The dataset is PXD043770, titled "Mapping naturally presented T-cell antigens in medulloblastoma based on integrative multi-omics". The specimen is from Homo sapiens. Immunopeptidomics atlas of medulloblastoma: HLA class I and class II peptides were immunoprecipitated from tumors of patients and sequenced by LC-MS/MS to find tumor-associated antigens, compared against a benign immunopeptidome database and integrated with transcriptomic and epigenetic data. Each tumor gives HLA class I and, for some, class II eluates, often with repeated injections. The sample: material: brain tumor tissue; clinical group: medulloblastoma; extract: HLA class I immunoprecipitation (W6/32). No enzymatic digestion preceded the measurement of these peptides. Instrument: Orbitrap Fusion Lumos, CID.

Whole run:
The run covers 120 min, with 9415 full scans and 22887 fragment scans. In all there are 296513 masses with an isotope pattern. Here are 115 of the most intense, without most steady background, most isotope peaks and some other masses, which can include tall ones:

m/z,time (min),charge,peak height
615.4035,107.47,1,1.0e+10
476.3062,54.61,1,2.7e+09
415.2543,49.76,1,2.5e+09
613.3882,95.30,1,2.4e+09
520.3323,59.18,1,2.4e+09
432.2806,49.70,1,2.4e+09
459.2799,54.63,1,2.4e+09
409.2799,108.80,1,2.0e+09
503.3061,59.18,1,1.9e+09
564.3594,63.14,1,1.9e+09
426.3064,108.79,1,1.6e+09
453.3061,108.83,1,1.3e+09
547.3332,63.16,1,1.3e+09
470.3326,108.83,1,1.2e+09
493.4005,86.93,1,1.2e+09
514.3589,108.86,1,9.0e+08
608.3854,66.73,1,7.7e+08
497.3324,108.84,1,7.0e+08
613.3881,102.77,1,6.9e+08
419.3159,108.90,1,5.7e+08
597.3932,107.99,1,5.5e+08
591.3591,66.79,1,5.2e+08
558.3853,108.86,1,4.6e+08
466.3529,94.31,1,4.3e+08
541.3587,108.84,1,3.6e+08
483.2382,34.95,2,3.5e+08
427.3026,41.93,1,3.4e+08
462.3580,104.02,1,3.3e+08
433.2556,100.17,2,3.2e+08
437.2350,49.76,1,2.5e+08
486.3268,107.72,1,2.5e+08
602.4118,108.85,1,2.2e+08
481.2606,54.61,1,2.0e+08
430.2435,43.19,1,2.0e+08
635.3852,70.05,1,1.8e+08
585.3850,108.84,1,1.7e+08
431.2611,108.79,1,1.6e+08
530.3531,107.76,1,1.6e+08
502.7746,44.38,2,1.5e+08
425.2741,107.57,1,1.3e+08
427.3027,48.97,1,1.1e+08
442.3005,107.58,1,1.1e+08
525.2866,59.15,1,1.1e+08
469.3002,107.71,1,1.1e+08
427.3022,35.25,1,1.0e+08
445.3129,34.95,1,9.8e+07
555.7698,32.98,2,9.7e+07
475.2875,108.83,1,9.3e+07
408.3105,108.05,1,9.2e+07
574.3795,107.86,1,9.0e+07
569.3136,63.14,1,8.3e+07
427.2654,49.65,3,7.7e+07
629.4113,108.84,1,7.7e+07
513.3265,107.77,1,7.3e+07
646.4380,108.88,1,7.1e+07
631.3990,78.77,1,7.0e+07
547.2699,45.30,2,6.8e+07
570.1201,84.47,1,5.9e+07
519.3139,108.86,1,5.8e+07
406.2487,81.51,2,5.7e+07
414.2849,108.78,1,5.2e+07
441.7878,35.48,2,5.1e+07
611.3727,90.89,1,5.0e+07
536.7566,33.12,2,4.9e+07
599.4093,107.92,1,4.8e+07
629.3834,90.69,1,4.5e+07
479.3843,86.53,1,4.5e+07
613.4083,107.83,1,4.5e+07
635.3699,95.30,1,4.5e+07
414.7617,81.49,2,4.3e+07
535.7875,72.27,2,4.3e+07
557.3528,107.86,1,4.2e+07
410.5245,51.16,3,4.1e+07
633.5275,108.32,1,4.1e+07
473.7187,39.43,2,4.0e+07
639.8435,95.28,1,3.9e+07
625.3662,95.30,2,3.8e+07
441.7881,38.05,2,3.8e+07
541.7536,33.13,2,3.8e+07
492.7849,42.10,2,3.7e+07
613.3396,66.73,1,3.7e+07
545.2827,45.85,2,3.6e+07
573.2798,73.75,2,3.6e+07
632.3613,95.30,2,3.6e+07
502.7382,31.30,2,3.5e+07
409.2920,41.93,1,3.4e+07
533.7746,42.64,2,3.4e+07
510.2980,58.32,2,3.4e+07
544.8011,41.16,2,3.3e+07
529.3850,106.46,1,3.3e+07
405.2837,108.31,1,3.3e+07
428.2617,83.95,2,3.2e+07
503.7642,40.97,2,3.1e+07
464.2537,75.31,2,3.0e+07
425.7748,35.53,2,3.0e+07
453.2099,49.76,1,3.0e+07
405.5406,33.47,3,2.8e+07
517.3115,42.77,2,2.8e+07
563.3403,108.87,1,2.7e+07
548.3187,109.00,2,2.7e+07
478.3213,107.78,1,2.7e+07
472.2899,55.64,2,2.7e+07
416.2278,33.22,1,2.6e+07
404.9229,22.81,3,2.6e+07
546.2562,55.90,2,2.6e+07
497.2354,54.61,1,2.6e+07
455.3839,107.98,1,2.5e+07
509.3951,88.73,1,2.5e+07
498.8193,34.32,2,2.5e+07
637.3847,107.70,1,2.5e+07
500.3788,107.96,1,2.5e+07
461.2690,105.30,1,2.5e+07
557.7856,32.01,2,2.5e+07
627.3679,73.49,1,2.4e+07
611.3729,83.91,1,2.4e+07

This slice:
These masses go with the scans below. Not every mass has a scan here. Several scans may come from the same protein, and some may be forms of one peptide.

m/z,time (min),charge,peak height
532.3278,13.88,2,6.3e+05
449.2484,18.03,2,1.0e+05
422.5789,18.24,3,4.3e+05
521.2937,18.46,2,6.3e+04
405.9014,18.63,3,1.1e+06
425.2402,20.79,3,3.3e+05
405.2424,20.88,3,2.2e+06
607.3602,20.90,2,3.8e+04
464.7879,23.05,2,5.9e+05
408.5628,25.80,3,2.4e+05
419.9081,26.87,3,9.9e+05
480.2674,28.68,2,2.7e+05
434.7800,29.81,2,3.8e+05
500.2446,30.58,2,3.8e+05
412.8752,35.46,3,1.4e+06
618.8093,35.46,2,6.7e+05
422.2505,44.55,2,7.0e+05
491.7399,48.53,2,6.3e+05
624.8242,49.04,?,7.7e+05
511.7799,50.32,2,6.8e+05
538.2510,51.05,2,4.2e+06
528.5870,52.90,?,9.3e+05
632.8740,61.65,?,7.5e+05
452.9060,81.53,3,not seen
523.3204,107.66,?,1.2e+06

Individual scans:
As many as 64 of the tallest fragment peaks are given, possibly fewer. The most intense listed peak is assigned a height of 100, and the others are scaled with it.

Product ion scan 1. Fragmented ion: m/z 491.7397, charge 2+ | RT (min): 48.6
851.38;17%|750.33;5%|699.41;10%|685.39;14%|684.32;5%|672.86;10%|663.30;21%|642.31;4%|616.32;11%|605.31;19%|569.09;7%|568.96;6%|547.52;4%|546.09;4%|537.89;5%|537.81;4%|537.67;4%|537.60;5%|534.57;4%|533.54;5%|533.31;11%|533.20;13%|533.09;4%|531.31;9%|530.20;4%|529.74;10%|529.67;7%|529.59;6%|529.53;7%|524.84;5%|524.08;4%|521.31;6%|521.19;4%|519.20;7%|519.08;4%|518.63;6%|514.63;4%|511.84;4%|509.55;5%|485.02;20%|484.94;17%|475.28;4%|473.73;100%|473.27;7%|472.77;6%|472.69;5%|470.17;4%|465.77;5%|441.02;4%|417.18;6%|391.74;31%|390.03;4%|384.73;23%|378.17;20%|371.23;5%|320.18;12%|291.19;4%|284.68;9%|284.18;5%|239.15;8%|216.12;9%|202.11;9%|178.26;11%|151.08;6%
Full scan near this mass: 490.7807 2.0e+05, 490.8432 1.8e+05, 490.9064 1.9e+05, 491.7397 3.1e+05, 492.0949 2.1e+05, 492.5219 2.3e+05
Proposed sequence: VYDPSTSTL, probability 0.99
Labelled peaks: y(3) 320.18, b(3) 378.17, y(6) 605.31, b(6) 663.30, b(7) 750.33, b(8) 851.38

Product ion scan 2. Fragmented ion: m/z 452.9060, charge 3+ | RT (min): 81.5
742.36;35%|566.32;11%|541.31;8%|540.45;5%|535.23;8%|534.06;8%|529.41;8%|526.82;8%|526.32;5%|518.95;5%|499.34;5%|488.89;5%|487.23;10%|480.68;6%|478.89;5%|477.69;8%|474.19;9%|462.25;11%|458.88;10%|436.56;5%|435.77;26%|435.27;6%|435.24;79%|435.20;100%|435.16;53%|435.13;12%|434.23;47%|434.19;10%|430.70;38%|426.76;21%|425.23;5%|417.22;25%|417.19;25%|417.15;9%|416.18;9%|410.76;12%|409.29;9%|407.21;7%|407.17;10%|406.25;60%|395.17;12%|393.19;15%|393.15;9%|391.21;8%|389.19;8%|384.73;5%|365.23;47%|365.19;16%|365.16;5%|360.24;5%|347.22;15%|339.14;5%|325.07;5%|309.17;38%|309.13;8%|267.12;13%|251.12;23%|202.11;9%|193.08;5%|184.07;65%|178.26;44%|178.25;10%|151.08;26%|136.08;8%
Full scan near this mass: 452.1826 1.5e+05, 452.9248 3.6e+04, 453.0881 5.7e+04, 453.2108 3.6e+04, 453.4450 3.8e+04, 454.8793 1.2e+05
Proposed sequence: no peptide assigned

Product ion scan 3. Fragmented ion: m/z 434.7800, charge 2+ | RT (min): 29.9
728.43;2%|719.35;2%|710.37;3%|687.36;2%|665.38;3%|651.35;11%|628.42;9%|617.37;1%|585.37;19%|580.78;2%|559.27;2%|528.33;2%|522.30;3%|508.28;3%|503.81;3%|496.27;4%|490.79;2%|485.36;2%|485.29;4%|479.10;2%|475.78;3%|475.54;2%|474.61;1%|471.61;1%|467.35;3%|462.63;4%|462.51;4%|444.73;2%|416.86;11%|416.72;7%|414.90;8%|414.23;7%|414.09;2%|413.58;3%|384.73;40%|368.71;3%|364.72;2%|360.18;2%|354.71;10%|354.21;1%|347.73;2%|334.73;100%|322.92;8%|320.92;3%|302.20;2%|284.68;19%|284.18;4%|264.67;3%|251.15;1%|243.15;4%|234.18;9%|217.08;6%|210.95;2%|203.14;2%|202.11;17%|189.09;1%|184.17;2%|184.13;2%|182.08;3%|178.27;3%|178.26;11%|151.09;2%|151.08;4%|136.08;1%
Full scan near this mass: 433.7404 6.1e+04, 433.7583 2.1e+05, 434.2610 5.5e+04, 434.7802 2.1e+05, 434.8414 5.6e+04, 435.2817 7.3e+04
Proposed sequence: no peptide assigned

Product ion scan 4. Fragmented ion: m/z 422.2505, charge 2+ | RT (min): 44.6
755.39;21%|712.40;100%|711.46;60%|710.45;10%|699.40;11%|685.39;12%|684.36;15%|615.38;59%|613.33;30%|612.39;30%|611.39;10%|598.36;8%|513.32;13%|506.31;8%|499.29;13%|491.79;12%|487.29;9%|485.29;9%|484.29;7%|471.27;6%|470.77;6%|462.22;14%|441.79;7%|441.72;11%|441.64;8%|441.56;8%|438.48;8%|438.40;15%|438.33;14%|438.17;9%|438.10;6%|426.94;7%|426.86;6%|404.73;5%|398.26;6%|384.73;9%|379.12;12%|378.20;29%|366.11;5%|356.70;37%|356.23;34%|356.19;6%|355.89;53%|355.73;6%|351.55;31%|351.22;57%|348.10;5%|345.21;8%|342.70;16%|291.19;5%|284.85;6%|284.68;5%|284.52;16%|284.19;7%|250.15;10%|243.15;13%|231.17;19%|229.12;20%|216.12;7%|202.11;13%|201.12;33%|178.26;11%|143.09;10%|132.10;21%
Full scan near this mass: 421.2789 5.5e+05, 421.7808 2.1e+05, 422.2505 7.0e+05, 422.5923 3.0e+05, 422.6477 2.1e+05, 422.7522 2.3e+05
Proposed sequence: DIKAANVL, probability 0.95
Labelled peaks: y(1) 132.10, a(2) 201.12, b(2) 229.12, y(2) 231.17, y(3) 345.21, internal AANV 356.19, b(7) 2+ 356.70, y(5) 487.29, b(5) 499.29, y(6)-NH3 598.36, b(6) 613.33, y(6) 615.38, b(7) 712.40

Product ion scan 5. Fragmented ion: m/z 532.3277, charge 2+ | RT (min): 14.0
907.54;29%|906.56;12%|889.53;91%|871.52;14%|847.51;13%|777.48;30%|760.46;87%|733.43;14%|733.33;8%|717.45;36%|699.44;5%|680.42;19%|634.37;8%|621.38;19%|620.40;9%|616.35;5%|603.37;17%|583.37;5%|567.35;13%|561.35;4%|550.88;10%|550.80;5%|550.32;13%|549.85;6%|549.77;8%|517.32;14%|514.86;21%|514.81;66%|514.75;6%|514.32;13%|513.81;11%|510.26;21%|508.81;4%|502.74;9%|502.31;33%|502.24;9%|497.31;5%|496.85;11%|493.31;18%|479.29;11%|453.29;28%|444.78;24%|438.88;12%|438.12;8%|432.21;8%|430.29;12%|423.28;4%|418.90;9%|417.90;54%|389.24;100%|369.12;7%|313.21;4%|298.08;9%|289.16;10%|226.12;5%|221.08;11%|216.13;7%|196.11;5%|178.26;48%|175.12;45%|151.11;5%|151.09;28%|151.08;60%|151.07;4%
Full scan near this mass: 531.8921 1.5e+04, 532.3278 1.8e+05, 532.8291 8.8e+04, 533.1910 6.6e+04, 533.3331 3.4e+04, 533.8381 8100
Proposed sequence: ASKPLHVRR, probability 0.99
Labelled peaks: y(1) 175.12, internal SK 216.13, y(2)-H2O 313.21, y(6) 2+ 389.24, y(3) 430.29, y(7)-NH3 2+ 444.78, y(7) 2+ 453.29, b(5)-H2O 479.29, b(5) 497.31, y(4)-NH3 550.32, y(4) 567.35, internal PLHVR 603.37, b(6)-H2O 616.35, b(6) 634.37, b(7) 733.43, y(6)-NH3 760.46, y(6) 777.48, b(8)-H2O 871.52, b(8) 889.53

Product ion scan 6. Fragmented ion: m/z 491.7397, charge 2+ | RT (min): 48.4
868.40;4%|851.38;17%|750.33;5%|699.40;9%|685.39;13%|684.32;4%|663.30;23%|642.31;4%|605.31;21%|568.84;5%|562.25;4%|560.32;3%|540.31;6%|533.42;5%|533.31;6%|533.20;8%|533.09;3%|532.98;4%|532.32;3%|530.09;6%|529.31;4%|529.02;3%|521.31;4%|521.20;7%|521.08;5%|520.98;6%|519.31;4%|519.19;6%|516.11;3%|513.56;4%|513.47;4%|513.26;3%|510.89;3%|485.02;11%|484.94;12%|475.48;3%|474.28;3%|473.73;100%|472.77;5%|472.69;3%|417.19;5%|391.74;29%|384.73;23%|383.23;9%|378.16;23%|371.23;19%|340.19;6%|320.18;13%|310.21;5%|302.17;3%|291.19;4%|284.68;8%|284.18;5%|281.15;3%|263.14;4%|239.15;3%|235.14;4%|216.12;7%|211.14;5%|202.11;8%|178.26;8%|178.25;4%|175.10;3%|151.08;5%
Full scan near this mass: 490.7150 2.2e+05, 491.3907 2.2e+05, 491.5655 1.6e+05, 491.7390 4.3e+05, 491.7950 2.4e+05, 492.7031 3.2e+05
Same precursor as scan 1 and at about the same time. Recurring here: that scan's b(3), b(6), b(7), b(8), y(3) and y(6).
Proposed sequence: VYDPSTSTL, probability 0.99
Labelled peaks: a(2) 235.14, b(2) 263.14, y(3)-H2O 302.17, y(3) 320.18, b(3) 378.16, b(5) 562.25, y(6) 605.31, b(6) 663.30, b(7) 750.33, b(8) 851.38

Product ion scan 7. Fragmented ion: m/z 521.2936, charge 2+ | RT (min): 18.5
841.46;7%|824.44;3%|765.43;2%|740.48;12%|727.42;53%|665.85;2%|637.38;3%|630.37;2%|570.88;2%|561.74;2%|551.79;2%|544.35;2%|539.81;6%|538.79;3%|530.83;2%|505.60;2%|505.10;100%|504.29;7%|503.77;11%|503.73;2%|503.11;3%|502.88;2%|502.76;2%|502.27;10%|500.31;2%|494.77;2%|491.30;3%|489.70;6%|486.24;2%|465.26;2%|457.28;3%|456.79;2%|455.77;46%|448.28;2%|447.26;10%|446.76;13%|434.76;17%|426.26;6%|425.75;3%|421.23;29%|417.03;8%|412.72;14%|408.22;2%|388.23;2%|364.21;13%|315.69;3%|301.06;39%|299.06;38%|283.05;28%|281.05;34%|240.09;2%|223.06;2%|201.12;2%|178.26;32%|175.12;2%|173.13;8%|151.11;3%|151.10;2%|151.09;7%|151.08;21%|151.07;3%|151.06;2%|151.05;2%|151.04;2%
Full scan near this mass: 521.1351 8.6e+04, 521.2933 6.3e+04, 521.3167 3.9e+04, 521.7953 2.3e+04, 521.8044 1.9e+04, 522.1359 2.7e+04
Proposed sequence: SLNPKNVNR, probability 0.99
Labelled peaks: a(2) 173.13, y(1) 175.12, b(2) 201.12, y(5) 2+ 315.69, y(6) 2+ 364.21, y(3) 388.23, y(7)-NH3 2+ 412.72, y(7) 2+ 421.23, y(4) 502.27, y(5) 630.37, y(6) 727.42, y(7)-NH3 824.44, y(7) 841.46

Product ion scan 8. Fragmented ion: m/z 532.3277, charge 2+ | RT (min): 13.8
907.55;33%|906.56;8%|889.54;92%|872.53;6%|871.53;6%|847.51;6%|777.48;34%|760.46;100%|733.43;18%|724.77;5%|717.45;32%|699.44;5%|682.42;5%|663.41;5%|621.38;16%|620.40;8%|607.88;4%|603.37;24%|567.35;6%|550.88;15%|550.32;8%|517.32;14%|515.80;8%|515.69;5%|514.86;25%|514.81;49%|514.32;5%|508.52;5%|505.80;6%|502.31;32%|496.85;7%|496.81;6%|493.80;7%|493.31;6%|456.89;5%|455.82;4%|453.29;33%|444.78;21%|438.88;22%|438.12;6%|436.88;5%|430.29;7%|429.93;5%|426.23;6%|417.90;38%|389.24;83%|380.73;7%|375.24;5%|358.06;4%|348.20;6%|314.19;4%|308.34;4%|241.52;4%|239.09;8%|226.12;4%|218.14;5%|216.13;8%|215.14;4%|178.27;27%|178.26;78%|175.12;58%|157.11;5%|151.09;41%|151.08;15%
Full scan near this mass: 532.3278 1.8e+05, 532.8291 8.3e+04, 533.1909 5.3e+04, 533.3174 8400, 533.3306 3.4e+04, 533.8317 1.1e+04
Same precursor as scan 5 and at about the same time. Shared peaks include that scan's b(7), b(8), y(1), y(3), y(4), y(6), y(6) 2+ and y(7) 2+.
Proposed sequence: ASKPLHVRR, probability 0.99
Labelled peaks: y(1)-H2O 157.11, y(1) 175.12, internal SK 216.13, y(2)-NH3 314.19, internal PLH 348.20, y(6)-NH3 2+ 380.73, y(6) 2+ 389.24, y(3) 430.29, y(7)-NH3 2+ 444.78, y(7) 2+ 453.29, y(8) 2+ 496.81, y(4)-NH3 550.32, y(4) 567.35, internal PLHVR 603.37, y(5)-NH3 663.41, b(7) 733.43, y(6)-NH3 760.46, y(6) 777.48, b(8)-H2O 871.53, b(8)-H2O isotope 872.53, b(8) 889.54

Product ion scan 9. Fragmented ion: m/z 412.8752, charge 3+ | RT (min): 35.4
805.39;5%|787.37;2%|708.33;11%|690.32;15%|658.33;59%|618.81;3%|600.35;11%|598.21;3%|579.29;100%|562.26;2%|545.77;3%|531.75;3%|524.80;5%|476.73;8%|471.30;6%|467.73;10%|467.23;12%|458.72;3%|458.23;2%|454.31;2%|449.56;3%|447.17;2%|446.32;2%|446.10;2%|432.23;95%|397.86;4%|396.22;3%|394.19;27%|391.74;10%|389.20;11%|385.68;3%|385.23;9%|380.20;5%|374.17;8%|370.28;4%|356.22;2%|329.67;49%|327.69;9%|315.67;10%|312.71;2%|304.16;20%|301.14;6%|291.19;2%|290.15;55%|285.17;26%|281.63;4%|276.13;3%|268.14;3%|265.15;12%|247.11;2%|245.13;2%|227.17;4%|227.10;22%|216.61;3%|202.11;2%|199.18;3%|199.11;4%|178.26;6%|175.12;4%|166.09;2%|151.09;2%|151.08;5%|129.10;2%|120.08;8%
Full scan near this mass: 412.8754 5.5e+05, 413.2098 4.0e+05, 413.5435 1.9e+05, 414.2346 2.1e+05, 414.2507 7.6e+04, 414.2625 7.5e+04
Proposed sequence: RQFPEFQER, probability 0.99
Labelled peaks: immonium F 120.08, y(1) 175.12, internal PE-CO 199.11, y(3) 2+ 216.61, internal PE 227.10, internal FP 245.13, b(4) 2+ 265.15, b(2)-NH3 268.14, internal QF 276.13, y(4)-NH3 2+ 281.63, b(2) 285.17, y(4) 2+ 290.15, y(2) 304.16, b(5) 2+ 329.67, internal FPE 374.17, y(6)-H2O 2+ 394.19, b(3) 432.23, b(7)-H2O 2+ 458.23, b(7)-NH3 2+ 458.72, b(7) 2+ 467.23, y(7)-H2O 2+ 467.73, y(7) 2+ 476.73, b(8) 2+ 531.75, y(4)-NH3 562.26, y(4) 579.29, parent 2+ 618.81, b(5) 658.33, y(5)-H2O 690.32, y(5) 708.33

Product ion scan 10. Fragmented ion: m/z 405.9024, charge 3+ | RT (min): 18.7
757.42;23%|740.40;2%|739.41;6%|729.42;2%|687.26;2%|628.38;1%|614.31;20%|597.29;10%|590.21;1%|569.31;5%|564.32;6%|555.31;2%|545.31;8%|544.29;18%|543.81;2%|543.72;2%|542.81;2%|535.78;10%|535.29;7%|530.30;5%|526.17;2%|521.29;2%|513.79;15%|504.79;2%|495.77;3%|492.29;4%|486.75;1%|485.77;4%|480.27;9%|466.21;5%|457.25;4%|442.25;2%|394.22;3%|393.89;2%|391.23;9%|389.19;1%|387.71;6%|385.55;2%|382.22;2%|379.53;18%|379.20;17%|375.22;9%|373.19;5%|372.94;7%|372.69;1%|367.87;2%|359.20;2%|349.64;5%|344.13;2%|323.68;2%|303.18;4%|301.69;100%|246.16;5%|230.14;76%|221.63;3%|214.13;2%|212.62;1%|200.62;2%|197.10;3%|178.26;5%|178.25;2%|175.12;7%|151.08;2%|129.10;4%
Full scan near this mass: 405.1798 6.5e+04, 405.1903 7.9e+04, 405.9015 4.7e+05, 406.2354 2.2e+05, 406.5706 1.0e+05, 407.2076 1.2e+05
Proposed sequence: ATLRVSEGRAR, probability 0.99
Labelled peaks: y(1) 175.12, y(4)-NH3 2+ 221.63, y(4) 2+ 230.14, y(2) 246.16, y(7)-NH3 2+ 379.20, y(10) 3+ 382.22, y(7) 2+ 387.71, y(4)-NH3 442.25, y(8)-NH3 2+ 457.25, b(9) 2+ 485.77, y(9)-NH3 2+ 513.79, b(10) 2+ 521.29, y(10)-NH3 2+ 564.32, b(6) 628.38, a(7) 729.42, b(7)-H2O 739.41, b(7) 757.42

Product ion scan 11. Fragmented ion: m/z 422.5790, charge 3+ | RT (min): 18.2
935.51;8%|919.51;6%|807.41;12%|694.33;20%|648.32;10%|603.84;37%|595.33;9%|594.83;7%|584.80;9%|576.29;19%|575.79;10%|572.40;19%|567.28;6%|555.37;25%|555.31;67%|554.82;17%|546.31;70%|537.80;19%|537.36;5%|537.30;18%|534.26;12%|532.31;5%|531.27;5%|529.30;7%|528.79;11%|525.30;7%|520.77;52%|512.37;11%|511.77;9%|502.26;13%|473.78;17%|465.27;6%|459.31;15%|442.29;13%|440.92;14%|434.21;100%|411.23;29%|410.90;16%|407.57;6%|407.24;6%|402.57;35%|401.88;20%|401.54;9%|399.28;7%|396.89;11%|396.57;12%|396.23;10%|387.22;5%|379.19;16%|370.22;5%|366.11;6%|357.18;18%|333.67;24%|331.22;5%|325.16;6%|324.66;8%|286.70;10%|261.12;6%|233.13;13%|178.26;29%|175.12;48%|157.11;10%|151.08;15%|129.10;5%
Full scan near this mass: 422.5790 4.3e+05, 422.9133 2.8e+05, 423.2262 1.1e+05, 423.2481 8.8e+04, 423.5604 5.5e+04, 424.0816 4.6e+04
Proposed sequence: RYNPYLKRR, probability 0.99
Labelled peaks: y(1)-H2O 157.11, y(1) 175.12, internal PY-CO 233.13, internal PY 261.12, y(4) 2+ 286.70, y(2) 331.22, b(3) 434.21, y(3)-NH3 442.29, y(3) 459.31, y(7)-NH3 2+ 465.27, y(7) 2+ 473.78, b(4) 531.27, b(8)-H2O 2+ 537.30, b(8)-NH3 2+ 537.80, b(8) 2+ 546.31, y(8) 2+ 555.31, y(4)-NH3 555.37, y(4) 572.40, b(5) 694.33, b(6) 807.41, b(7) 935.51

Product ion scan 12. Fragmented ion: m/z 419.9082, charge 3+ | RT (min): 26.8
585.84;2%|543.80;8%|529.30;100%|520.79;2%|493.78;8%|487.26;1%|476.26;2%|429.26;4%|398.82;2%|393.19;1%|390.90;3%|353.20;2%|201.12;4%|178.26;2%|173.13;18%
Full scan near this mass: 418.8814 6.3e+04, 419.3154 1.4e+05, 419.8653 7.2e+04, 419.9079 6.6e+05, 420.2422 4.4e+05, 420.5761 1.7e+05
Proposed sequence: SLAERPKGMIR, probability 0.99
Labelled peaks: a(2) 173.13, b(2) 201.12, y(9) 3+ 353.20, y(10) 3+ 390.90, y(7) 2+ 429.26, y(4) 476.26, y(8) 2+ 493.78, y(9)-NH3 2+ 520.79, y(9) 2+ 529.30, y(10) 2+ 585.84

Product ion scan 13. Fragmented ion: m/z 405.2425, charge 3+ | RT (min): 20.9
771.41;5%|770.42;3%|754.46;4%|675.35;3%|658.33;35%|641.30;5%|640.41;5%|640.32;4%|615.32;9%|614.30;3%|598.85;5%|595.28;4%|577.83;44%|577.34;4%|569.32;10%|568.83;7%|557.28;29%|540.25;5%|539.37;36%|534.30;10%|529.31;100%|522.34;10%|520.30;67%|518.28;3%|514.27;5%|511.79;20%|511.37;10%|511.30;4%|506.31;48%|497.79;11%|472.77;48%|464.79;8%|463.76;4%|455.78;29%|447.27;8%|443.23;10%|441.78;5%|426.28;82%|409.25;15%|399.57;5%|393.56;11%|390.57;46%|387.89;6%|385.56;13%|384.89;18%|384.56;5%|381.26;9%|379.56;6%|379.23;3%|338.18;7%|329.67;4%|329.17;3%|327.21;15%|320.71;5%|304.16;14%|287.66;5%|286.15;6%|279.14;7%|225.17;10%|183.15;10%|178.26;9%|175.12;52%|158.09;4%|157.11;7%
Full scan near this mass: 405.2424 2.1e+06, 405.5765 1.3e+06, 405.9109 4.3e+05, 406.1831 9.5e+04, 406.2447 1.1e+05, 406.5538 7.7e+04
Proposed sequence: RIGVITNRER, probability 0.99
Labelled peaks: y(1)-H2O 157.11, y(1)-NH3 158.09, y(1) 175.12, y(4)-NH3 2+ 279.14, y(2)-H2O 286.15, y(4) 2+ 287.66, y(2) 304.16, b(6) 2+ 320.71, b(3) 327.21, y(5)-H2O 2+ 329.17, y(5)-NH3 2+ 329.67, y(5) 2+ 338.18, parent-NH3 3+ 399.57, b(4)-NH3 409.25, b(4) 426.28, y(3)-NH3 443.23, b(8)-NH3 2+ 447.27, b(8) 2+ 455.78, y(8)-H2O 2+ 463.76, y(8) 2+ 472.77, b(9)-H2O 2+ 511.30, a(5) 511.37, b(9)-NH3 2+ 511.79, b(9) 2+ 520.30, b(5)-NH3 522.34, y(9) 2+ 529.31, b(5) 539.37, y(4)-NH3 557.28, b(6) 640.41, y(5)-NH3 658.33, y(5) 675.35, b(7) 754.46, y(6)-NH3 771.41

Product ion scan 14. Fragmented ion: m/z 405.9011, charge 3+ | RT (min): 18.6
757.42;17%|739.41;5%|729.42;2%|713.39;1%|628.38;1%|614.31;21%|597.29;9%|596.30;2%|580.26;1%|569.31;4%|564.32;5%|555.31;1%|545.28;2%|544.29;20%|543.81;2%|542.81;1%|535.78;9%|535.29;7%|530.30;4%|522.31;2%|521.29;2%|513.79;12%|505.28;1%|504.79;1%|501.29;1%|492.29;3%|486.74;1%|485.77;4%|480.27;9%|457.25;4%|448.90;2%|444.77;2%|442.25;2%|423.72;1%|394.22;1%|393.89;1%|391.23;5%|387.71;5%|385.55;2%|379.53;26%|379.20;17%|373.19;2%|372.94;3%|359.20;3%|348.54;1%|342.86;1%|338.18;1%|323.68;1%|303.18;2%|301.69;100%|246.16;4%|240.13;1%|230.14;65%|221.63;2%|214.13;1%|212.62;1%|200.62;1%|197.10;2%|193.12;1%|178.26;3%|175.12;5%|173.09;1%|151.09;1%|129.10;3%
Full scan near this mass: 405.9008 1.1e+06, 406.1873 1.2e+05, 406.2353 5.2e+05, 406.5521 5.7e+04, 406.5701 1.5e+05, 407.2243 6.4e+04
Same precursor as scan 10 and at about the same time. The peaks in common include that scan's b(6), b(7), b(9) 2+, b(10) 2+, y(1), y(2), y(4) 2+ and y(7) 2+.
Proposed sequence: ATLRVSEGRAR, probability 0.99
Labelled peaks: b(2) 173.09, y(1) 175.12, y(3)-NH3 2+ 193.12, y(4)-NH3 2+ 221.63, y(4) 2+ 230.14, y(2) 246.16, y(6) 2+ 338.18, y(9) 3+ 348.54, y(7)-NH3 2+ 379.20, y(7) 2+ 387.71, y(4)-NH3 442.25, y(8)-NH3 2+ 457.25, b(9) 2+ 485.77, y(9)-NH3 2+ 513.79, b(10) 2+ 521.29, y(9) 2+ 522.31, y(10)-NH3 2+ 564.32, b(6) 628.38, a(7) 729.42, b(7)-H2O 739.41, b(7) 757.42

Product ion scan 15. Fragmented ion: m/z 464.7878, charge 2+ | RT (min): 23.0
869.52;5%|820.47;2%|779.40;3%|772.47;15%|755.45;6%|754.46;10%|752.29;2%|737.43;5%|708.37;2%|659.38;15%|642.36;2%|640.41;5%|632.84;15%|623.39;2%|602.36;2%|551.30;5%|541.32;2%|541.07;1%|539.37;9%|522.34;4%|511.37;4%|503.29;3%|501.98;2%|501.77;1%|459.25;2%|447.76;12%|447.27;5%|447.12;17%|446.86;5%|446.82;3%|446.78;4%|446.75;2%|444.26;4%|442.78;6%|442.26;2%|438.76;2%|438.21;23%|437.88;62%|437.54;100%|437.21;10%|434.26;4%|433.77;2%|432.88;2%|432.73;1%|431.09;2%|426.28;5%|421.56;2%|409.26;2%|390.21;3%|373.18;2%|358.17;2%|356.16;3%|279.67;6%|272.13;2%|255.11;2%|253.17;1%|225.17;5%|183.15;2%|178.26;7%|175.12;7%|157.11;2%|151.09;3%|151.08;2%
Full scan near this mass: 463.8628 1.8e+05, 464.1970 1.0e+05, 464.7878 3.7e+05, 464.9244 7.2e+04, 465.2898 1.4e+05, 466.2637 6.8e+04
Relative to scan 13, this peptide measures about 285.14 Da lighter. The peaks in common include that scan's b(4), b(5), b(6), b(7) and y(1). Moved by the same mass: that scan's y(5) to 390.21 (y(3) here).
Proposed sequence: RIGVITNR, probability 0.99
Labelled peaks: y(1)-H2O 157.11, y(1) 175.12, b(2)-NH3 253.17, y(2)-NH3 272.13, y(3)-NH3 373.18, y(3) 390.21, b(4)-NH3 409.26, b(4) 426.28, a(5) 511.37, b(5)-NH3 522.34, b(5) 539.37, y(5) 602.36, b(6)-NH3 623.39, b(6) 640.41, y(6)-NH3 642.36, y(6) 659.38, b(7)-NH3 737.43, b(7) 754.46, y(7) 772.47

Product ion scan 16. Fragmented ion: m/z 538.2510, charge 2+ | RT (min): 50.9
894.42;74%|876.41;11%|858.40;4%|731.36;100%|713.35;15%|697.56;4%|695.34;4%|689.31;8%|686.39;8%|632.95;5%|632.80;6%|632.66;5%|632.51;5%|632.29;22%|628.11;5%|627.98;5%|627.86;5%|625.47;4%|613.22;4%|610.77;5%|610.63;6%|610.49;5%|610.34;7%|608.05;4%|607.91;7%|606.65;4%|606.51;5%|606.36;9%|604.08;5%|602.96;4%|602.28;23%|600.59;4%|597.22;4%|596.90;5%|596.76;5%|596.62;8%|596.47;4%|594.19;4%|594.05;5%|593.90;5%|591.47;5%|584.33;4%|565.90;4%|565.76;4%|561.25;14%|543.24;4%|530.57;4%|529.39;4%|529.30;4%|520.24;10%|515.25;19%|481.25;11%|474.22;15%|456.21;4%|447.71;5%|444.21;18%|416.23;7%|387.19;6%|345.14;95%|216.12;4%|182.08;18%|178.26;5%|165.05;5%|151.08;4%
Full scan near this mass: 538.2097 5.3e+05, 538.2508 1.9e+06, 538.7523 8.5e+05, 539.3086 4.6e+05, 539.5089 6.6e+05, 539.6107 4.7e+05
Proposed sequence: LSDASSAVYY, probability 0.99
Labelled peaks: y(1) 182.08, y(2) 345.14, b(4) 387.19, y(3) 444.21, b(5)-H2O 456.21, b(5) 474.22, y(4) 515.25, b(6)-H2O 543.24, b(6) 561.25, y(5) 602.28, b(7) 632.29, y(6) 689.31, b(8)-H2O 713.35, b(8) 731.36, b(9)-H2O 876.41, b(9) 894.42

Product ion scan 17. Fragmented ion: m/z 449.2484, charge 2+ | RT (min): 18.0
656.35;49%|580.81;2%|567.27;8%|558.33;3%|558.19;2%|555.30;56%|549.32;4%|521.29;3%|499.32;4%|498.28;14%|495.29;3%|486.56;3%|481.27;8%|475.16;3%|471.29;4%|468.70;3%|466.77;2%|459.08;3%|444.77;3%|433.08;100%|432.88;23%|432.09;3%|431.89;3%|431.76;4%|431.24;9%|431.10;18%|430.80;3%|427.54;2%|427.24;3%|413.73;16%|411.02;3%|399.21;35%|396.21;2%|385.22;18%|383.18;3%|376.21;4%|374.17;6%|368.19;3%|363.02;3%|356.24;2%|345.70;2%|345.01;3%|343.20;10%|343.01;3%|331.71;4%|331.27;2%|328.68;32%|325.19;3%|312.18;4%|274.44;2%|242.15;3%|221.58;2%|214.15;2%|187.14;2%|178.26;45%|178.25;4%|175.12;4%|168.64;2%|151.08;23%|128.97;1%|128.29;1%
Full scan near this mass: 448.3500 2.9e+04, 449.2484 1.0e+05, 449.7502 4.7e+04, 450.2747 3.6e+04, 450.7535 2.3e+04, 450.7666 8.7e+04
Proposed sequence: AGITGVSHR, probability 0.99
Labelled peaks: y(1) 175.12, a(3) 214.15, b(3) 242.15, y(2) 312.18, b(4)-H2O 325.19, y(6) 2+ 328.68, b(4) 343.20, y(7)-H2O 2+ 376.21, y(7) 2+ 385.22, y(3) 399.21, y(8) 2+ 413.73, b(6)-H2O 481.27, y(4) 498.28, y(5) 555.30, y(6) 656.35

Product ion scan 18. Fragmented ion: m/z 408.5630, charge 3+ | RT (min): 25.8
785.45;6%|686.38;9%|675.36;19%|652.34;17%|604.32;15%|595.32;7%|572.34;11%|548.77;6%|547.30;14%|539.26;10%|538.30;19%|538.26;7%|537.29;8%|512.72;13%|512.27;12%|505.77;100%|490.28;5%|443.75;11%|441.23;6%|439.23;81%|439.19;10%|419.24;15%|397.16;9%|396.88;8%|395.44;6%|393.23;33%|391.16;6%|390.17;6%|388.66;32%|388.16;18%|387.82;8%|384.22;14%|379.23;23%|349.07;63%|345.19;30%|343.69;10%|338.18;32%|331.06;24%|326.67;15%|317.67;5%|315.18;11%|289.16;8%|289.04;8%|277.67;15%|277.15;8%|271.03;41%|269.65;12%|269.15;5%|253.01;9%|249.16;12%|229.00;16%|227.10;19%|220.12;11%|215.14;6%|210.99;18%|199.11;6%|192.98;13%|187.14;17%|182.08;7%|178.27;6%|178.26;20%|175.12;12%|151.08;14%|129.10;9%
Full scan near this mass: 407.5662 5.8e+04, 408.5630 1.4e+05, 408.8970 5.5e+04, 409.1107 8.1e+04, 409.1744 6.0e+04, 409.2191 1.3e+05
Proposed sequence: KTLTQGGVTYR, probability 0.99
Labelled peaks: y(1) 175.12, y(3) 2+ 220.12, y(4) 2+ 269.65, b(5)-H2O 2+ 277.67, y(5)-H2O 2+ 289.16, b(6) 2+ 315.18, y(6)-H2O 2+ 317.67, y(6) 2+ 326.67, y(2) 338.18, b(7) 2+ 343.69, b(8)-H2O 2+ 384.22, b(8) 2+ 393.23, y(3) 439.23, y(8) 2+ 441.23, b(9) 2+ 443.75, y(4) 538.30, b(5) 572.34, y(5) 595.32, y(6) 652.34, b(7) 686.38, b(8) 785.45

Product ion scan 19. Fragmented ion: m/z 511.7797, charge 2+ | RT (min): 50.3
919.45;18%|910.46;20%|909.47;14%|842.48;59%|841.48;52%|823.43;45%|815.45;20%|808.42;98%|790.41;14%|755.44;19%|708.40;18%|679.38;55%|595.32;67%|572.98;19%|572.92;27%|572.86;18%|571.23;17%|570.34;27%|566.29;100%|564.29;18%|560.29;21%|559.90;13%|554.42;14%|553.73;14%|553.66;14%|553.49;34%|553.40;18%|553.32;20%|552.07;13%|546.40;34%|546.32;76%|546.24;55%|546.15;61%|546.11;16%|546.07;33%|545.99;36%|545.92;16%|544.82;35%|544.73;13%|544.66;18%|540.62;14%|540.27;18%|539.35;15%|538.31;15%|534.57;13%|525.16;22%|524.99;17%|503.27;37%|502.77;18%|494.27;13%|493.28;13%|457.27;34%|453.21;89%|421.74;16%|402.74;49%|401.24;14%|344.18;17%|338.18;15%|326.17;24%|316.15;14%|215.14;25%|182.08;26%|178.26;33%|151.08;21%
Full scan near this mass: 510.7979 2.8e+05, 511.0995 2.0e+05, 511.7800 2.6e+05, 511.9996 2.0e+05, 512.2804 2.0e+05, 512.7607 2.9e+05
Proposed sequence: LTELIDRY, probability 0.75; or LTEILDRY, probability 0.25
Labelled peaks under the best match: y(1) 182.08, b(2) 215.14, b(3)-H2O 326.17, y(2) 338.18, b(3) 344.18, y(3) 453.21, b(4) 457.27, parent-H2O 2+ 502.77, y(4) 566.29, b(5) 570.34, y(5) 679.38, y(6)-H2O 790.41, y(6) 808.42, b(7) 841.48, y(7) 909.47
Probable co-eluting peptide: LSDLGRLSY (2+, m/z 512.28): b(3) 316.15, y(5) 595.32, y(6) 708.40, b(7) 755.44, y(7) 823.43, b(8) 842.48, y(8) 910.46

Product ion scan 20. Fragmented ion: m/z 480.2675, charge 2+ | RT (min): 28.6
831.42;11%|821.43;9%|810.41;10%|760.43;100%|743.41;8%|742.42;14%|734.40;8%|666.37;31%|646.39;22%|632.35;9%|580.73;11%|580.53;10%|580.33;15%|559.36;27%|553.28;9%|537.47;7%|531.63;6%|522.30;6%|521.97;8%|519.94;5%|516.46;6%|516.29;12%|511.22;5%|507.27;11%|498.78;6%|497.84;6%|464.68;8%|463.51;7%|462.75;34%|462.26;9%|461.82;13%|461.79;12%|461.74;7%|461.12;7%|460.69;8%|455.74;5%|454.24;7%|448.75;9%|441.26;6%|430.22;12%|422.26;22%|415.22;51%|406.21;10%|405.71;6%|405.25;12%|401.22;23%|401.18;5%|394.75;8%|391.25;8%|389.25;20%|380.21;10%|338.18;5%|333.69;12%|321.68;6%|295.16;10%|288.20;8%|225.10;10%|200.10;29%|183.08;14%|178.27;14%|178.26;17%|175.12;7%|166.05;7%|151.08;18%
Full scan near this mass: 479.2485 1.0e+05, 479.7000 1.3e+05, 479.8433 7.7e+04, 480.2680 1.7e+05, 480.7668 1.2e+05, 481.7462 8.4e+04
Proposed sequence: AQNSGLTLR, probability 0.98
Labelled peaks: y(1) 175.12, b(2)-NH3 183.08, b(2) 200.10, y(2) 288.20, y(3) 389.25, b(4) 401.18, y(5) 559.36, y(6) 646.39, y(7)-H2O 742.42, y(7)-NH3 743.41, y(7) 760.43

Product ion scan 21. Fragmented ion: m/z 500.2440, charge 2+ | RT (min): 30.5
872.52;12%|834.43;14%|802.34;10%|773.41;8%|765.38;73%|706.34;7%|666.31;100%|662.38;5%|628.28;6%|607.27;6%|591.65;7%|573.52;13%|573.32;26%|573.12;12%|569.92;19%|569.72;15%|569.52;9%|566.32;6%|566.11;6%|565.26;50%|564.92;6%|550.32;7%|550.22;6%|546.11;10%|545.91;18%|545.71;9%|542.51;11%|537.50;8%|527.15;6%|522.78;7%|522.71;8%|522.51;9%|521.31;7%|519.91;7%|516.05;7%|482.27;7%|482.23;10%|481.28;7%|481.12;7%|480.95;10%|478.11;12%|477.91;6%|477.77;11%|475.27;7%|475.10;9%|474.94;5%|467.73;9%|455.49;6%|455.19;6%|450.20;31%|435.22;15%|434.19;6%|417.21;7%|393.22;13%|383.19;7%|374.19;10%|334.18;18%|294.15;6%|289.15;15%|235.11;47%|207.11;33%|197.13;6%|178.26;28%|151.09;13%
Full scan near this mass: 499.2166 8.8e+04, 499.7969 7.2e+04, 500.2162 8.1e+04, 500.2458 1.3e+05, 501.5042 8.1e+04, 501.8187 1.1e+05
Proposed sequence: YAVTGDVKM[+15.9949], probability 0.99
Labelled peaks: a(2) 207.11, b(2) 235.11, y(2) 294.15, b(3) 334.18, y(7)-H2O 2+ 374.19, y(7) 2+ 383.19, y(3) 393.22, b(4)-H2O 417.21, b(4) 435.22, y(5) 565.26, b(6) 607.27, y(6) 666.31, b(7) 706.34, y(7) 765.38, b(8) 834.43

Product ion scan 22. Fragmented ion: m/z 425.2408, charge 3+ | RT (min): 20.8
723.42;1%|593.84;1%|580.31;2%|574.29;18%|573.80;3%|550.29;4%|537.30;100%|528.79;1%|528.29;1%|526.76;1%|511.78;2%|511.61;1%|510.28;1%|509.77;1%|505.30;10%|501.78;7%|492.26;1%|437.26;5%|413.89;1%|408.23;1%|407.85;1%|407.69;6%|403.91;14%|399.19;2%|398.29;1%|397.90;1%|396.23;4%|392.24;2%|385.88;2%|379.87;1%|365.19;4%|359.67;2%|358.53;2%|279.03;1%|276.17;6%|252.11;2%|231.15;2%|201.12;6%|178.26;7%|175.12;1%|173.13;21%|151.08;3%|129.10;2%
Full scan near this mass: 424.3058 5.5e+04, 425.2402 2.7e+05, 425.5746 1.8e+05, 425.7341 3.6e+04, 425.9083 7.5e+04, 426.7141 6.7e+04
Relative to scan 12, this peptide measures about 16.00 Da heavier. The peaks in common include scan 12's b(2). Shifted by that mass, divided by the ion's charge: scan 12's y(4) to 492.26, y(7) 2+ to 437.26, y(8) 2+ to 501.78, y(9) 2+ to 537.30, y(9) 3+ to 358.53.
Proposed sequence: SLAERPKGM[+15.9949]IR, probability 0.99
Labelled peaks: a(2) 173.13, y(1) 175.12, b(2) 201.12, y(9) 3+ 358.53, y(10) 3+ 396.23, parent-CH4SO 3+ 403.91, y(7) 2+ 437.26, y(4) 492.26, y(8) 2+ 501.78, y(9)-CH4SO 2+ 505.30, y(9)-H2O 2+ 528.29, y(9)-NH3 2+ 528.79, y(9) 2+ 537.30, y(10) 2+ 593.84

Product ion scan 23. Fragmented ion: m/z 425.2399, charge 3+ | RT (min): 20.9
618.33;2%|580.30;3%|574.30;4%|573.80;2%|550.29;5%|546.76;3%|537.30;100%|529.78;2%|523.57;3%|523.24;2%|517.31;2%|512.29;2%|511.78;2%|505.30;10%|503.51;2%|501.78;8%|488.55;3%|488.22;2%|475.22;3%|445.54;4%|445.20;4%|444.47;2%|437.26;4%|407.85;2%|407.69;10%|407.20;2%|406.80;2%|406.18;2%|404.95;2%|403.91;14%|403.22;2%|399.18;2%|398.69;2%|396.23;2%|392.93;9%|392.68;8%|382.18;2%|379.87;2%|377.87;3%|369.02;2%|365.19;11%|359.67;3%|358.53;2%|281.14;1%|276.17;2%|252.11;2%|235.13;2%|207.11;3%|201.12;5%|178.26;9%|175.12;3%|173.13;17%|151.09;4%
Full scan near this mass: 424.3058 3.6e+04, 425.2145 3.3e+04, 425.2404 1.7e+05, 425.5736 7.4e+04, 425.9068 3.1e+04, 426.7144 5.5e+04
The same precursor as scan 22 and at about the same time. Shared peaks include scan 22's b(2), y(1), y(7) 2+, y(8) 2+, y(9) 2+, y(9) 3+ and y(10) 3+.
Proposed sequence: SLAERPKGM[+15.9949]IR, probability 0.90
Labelled peaks: a(2) 173.13, y(1) 175.12, b(2) 201.12, y(9) 3+ 358.53, y(10) 3+ 396.23, parent-CH4SO 3+ 403.91, y(7) 2+ 437.26, y(8) 2+ 501.78, y(9)-CH4SO 2+ 505.30, y(9) 2+ 537.30

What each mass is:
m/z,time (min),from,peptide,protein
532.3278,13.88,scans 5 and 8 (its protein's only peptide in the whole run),ASKPLHVRR,NAB1 (rests on one peptide)
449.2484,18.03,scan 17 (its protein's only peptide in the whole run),AGITGVSHR,ZNF701 (rests on one peptide)
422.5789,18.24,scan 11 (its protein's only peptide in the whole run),RYNPYLKRR,NBN (rests on one peptide)
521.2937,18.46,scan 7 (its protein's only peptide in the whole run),SLNPKNVNR,PDCD11 (rests on one peptide)
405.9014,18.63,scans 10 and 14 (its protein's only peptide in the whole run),ATLRVSEGRAR,LZTS2 (rests on one peptide)
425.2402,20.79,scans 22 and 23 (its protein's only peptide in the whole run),SLAERPKGM[+15.9949]IR,NAV1 (rests on one peptide)
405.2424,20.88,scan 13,RIGVITNRER,RPS4X
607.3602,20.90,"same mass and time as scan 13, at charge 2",RIGVITNRER,RPS4X
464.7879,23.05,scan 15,RIGVITNR,RPS4X
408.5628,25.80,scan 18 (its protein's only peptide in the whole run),KTLTQGGVTYR,FHL3 (rests on one peptide)
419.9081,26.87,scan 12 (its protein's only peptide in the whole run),SLAERPKGMIR,NAV1 (rests on one peptide)
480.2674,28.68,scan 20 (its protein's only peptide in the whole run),AQNSGLTLR,FANCG (rests on one peptide)
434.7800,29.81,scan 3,unknown,-
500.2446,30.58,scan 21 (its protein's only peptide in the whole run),YAVTGDVKM[+15.9949],NFKB1 (rests on one peptide)
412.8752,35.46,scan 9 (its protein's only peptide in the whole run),RQFPEFQER,NOL4L (rests on one peptide)
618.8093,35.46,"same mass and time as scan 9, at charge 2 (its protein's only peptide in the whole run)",RQFPEFQER,NOL4L (rests on one peptide)
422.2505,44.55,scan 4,DIKAANVL,STK24 (or a close relative)
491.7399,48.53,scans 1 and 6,VYDPSTSTL,COL12A1
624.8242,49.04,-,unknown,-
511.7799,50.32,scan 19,LTELIDRY (I or L uncertain),STK24 (or a close relative)
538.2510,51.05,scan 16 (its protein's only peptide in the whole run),LSDASSAVYY,SOX18 (rests on one peptide)
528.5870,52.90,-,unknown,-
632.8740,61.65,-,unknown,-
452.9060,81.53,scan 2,unknown,-
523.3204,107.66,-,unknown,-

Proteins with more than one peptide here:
- Scans 4 and 19: 2 peptides of Serine/threonine-protein kinase 24 (STK24, Q9Y6E0). These scans cover residues 156-163 and 296-303 of its 443 residues. Each could also come from a close relative.
- Scans 13 and 15: 2 peptides of Small ribosomal subunit protein eS4, X isoform (RPS4X, P62701). These scans cover residues 191-200 of its 263 residues.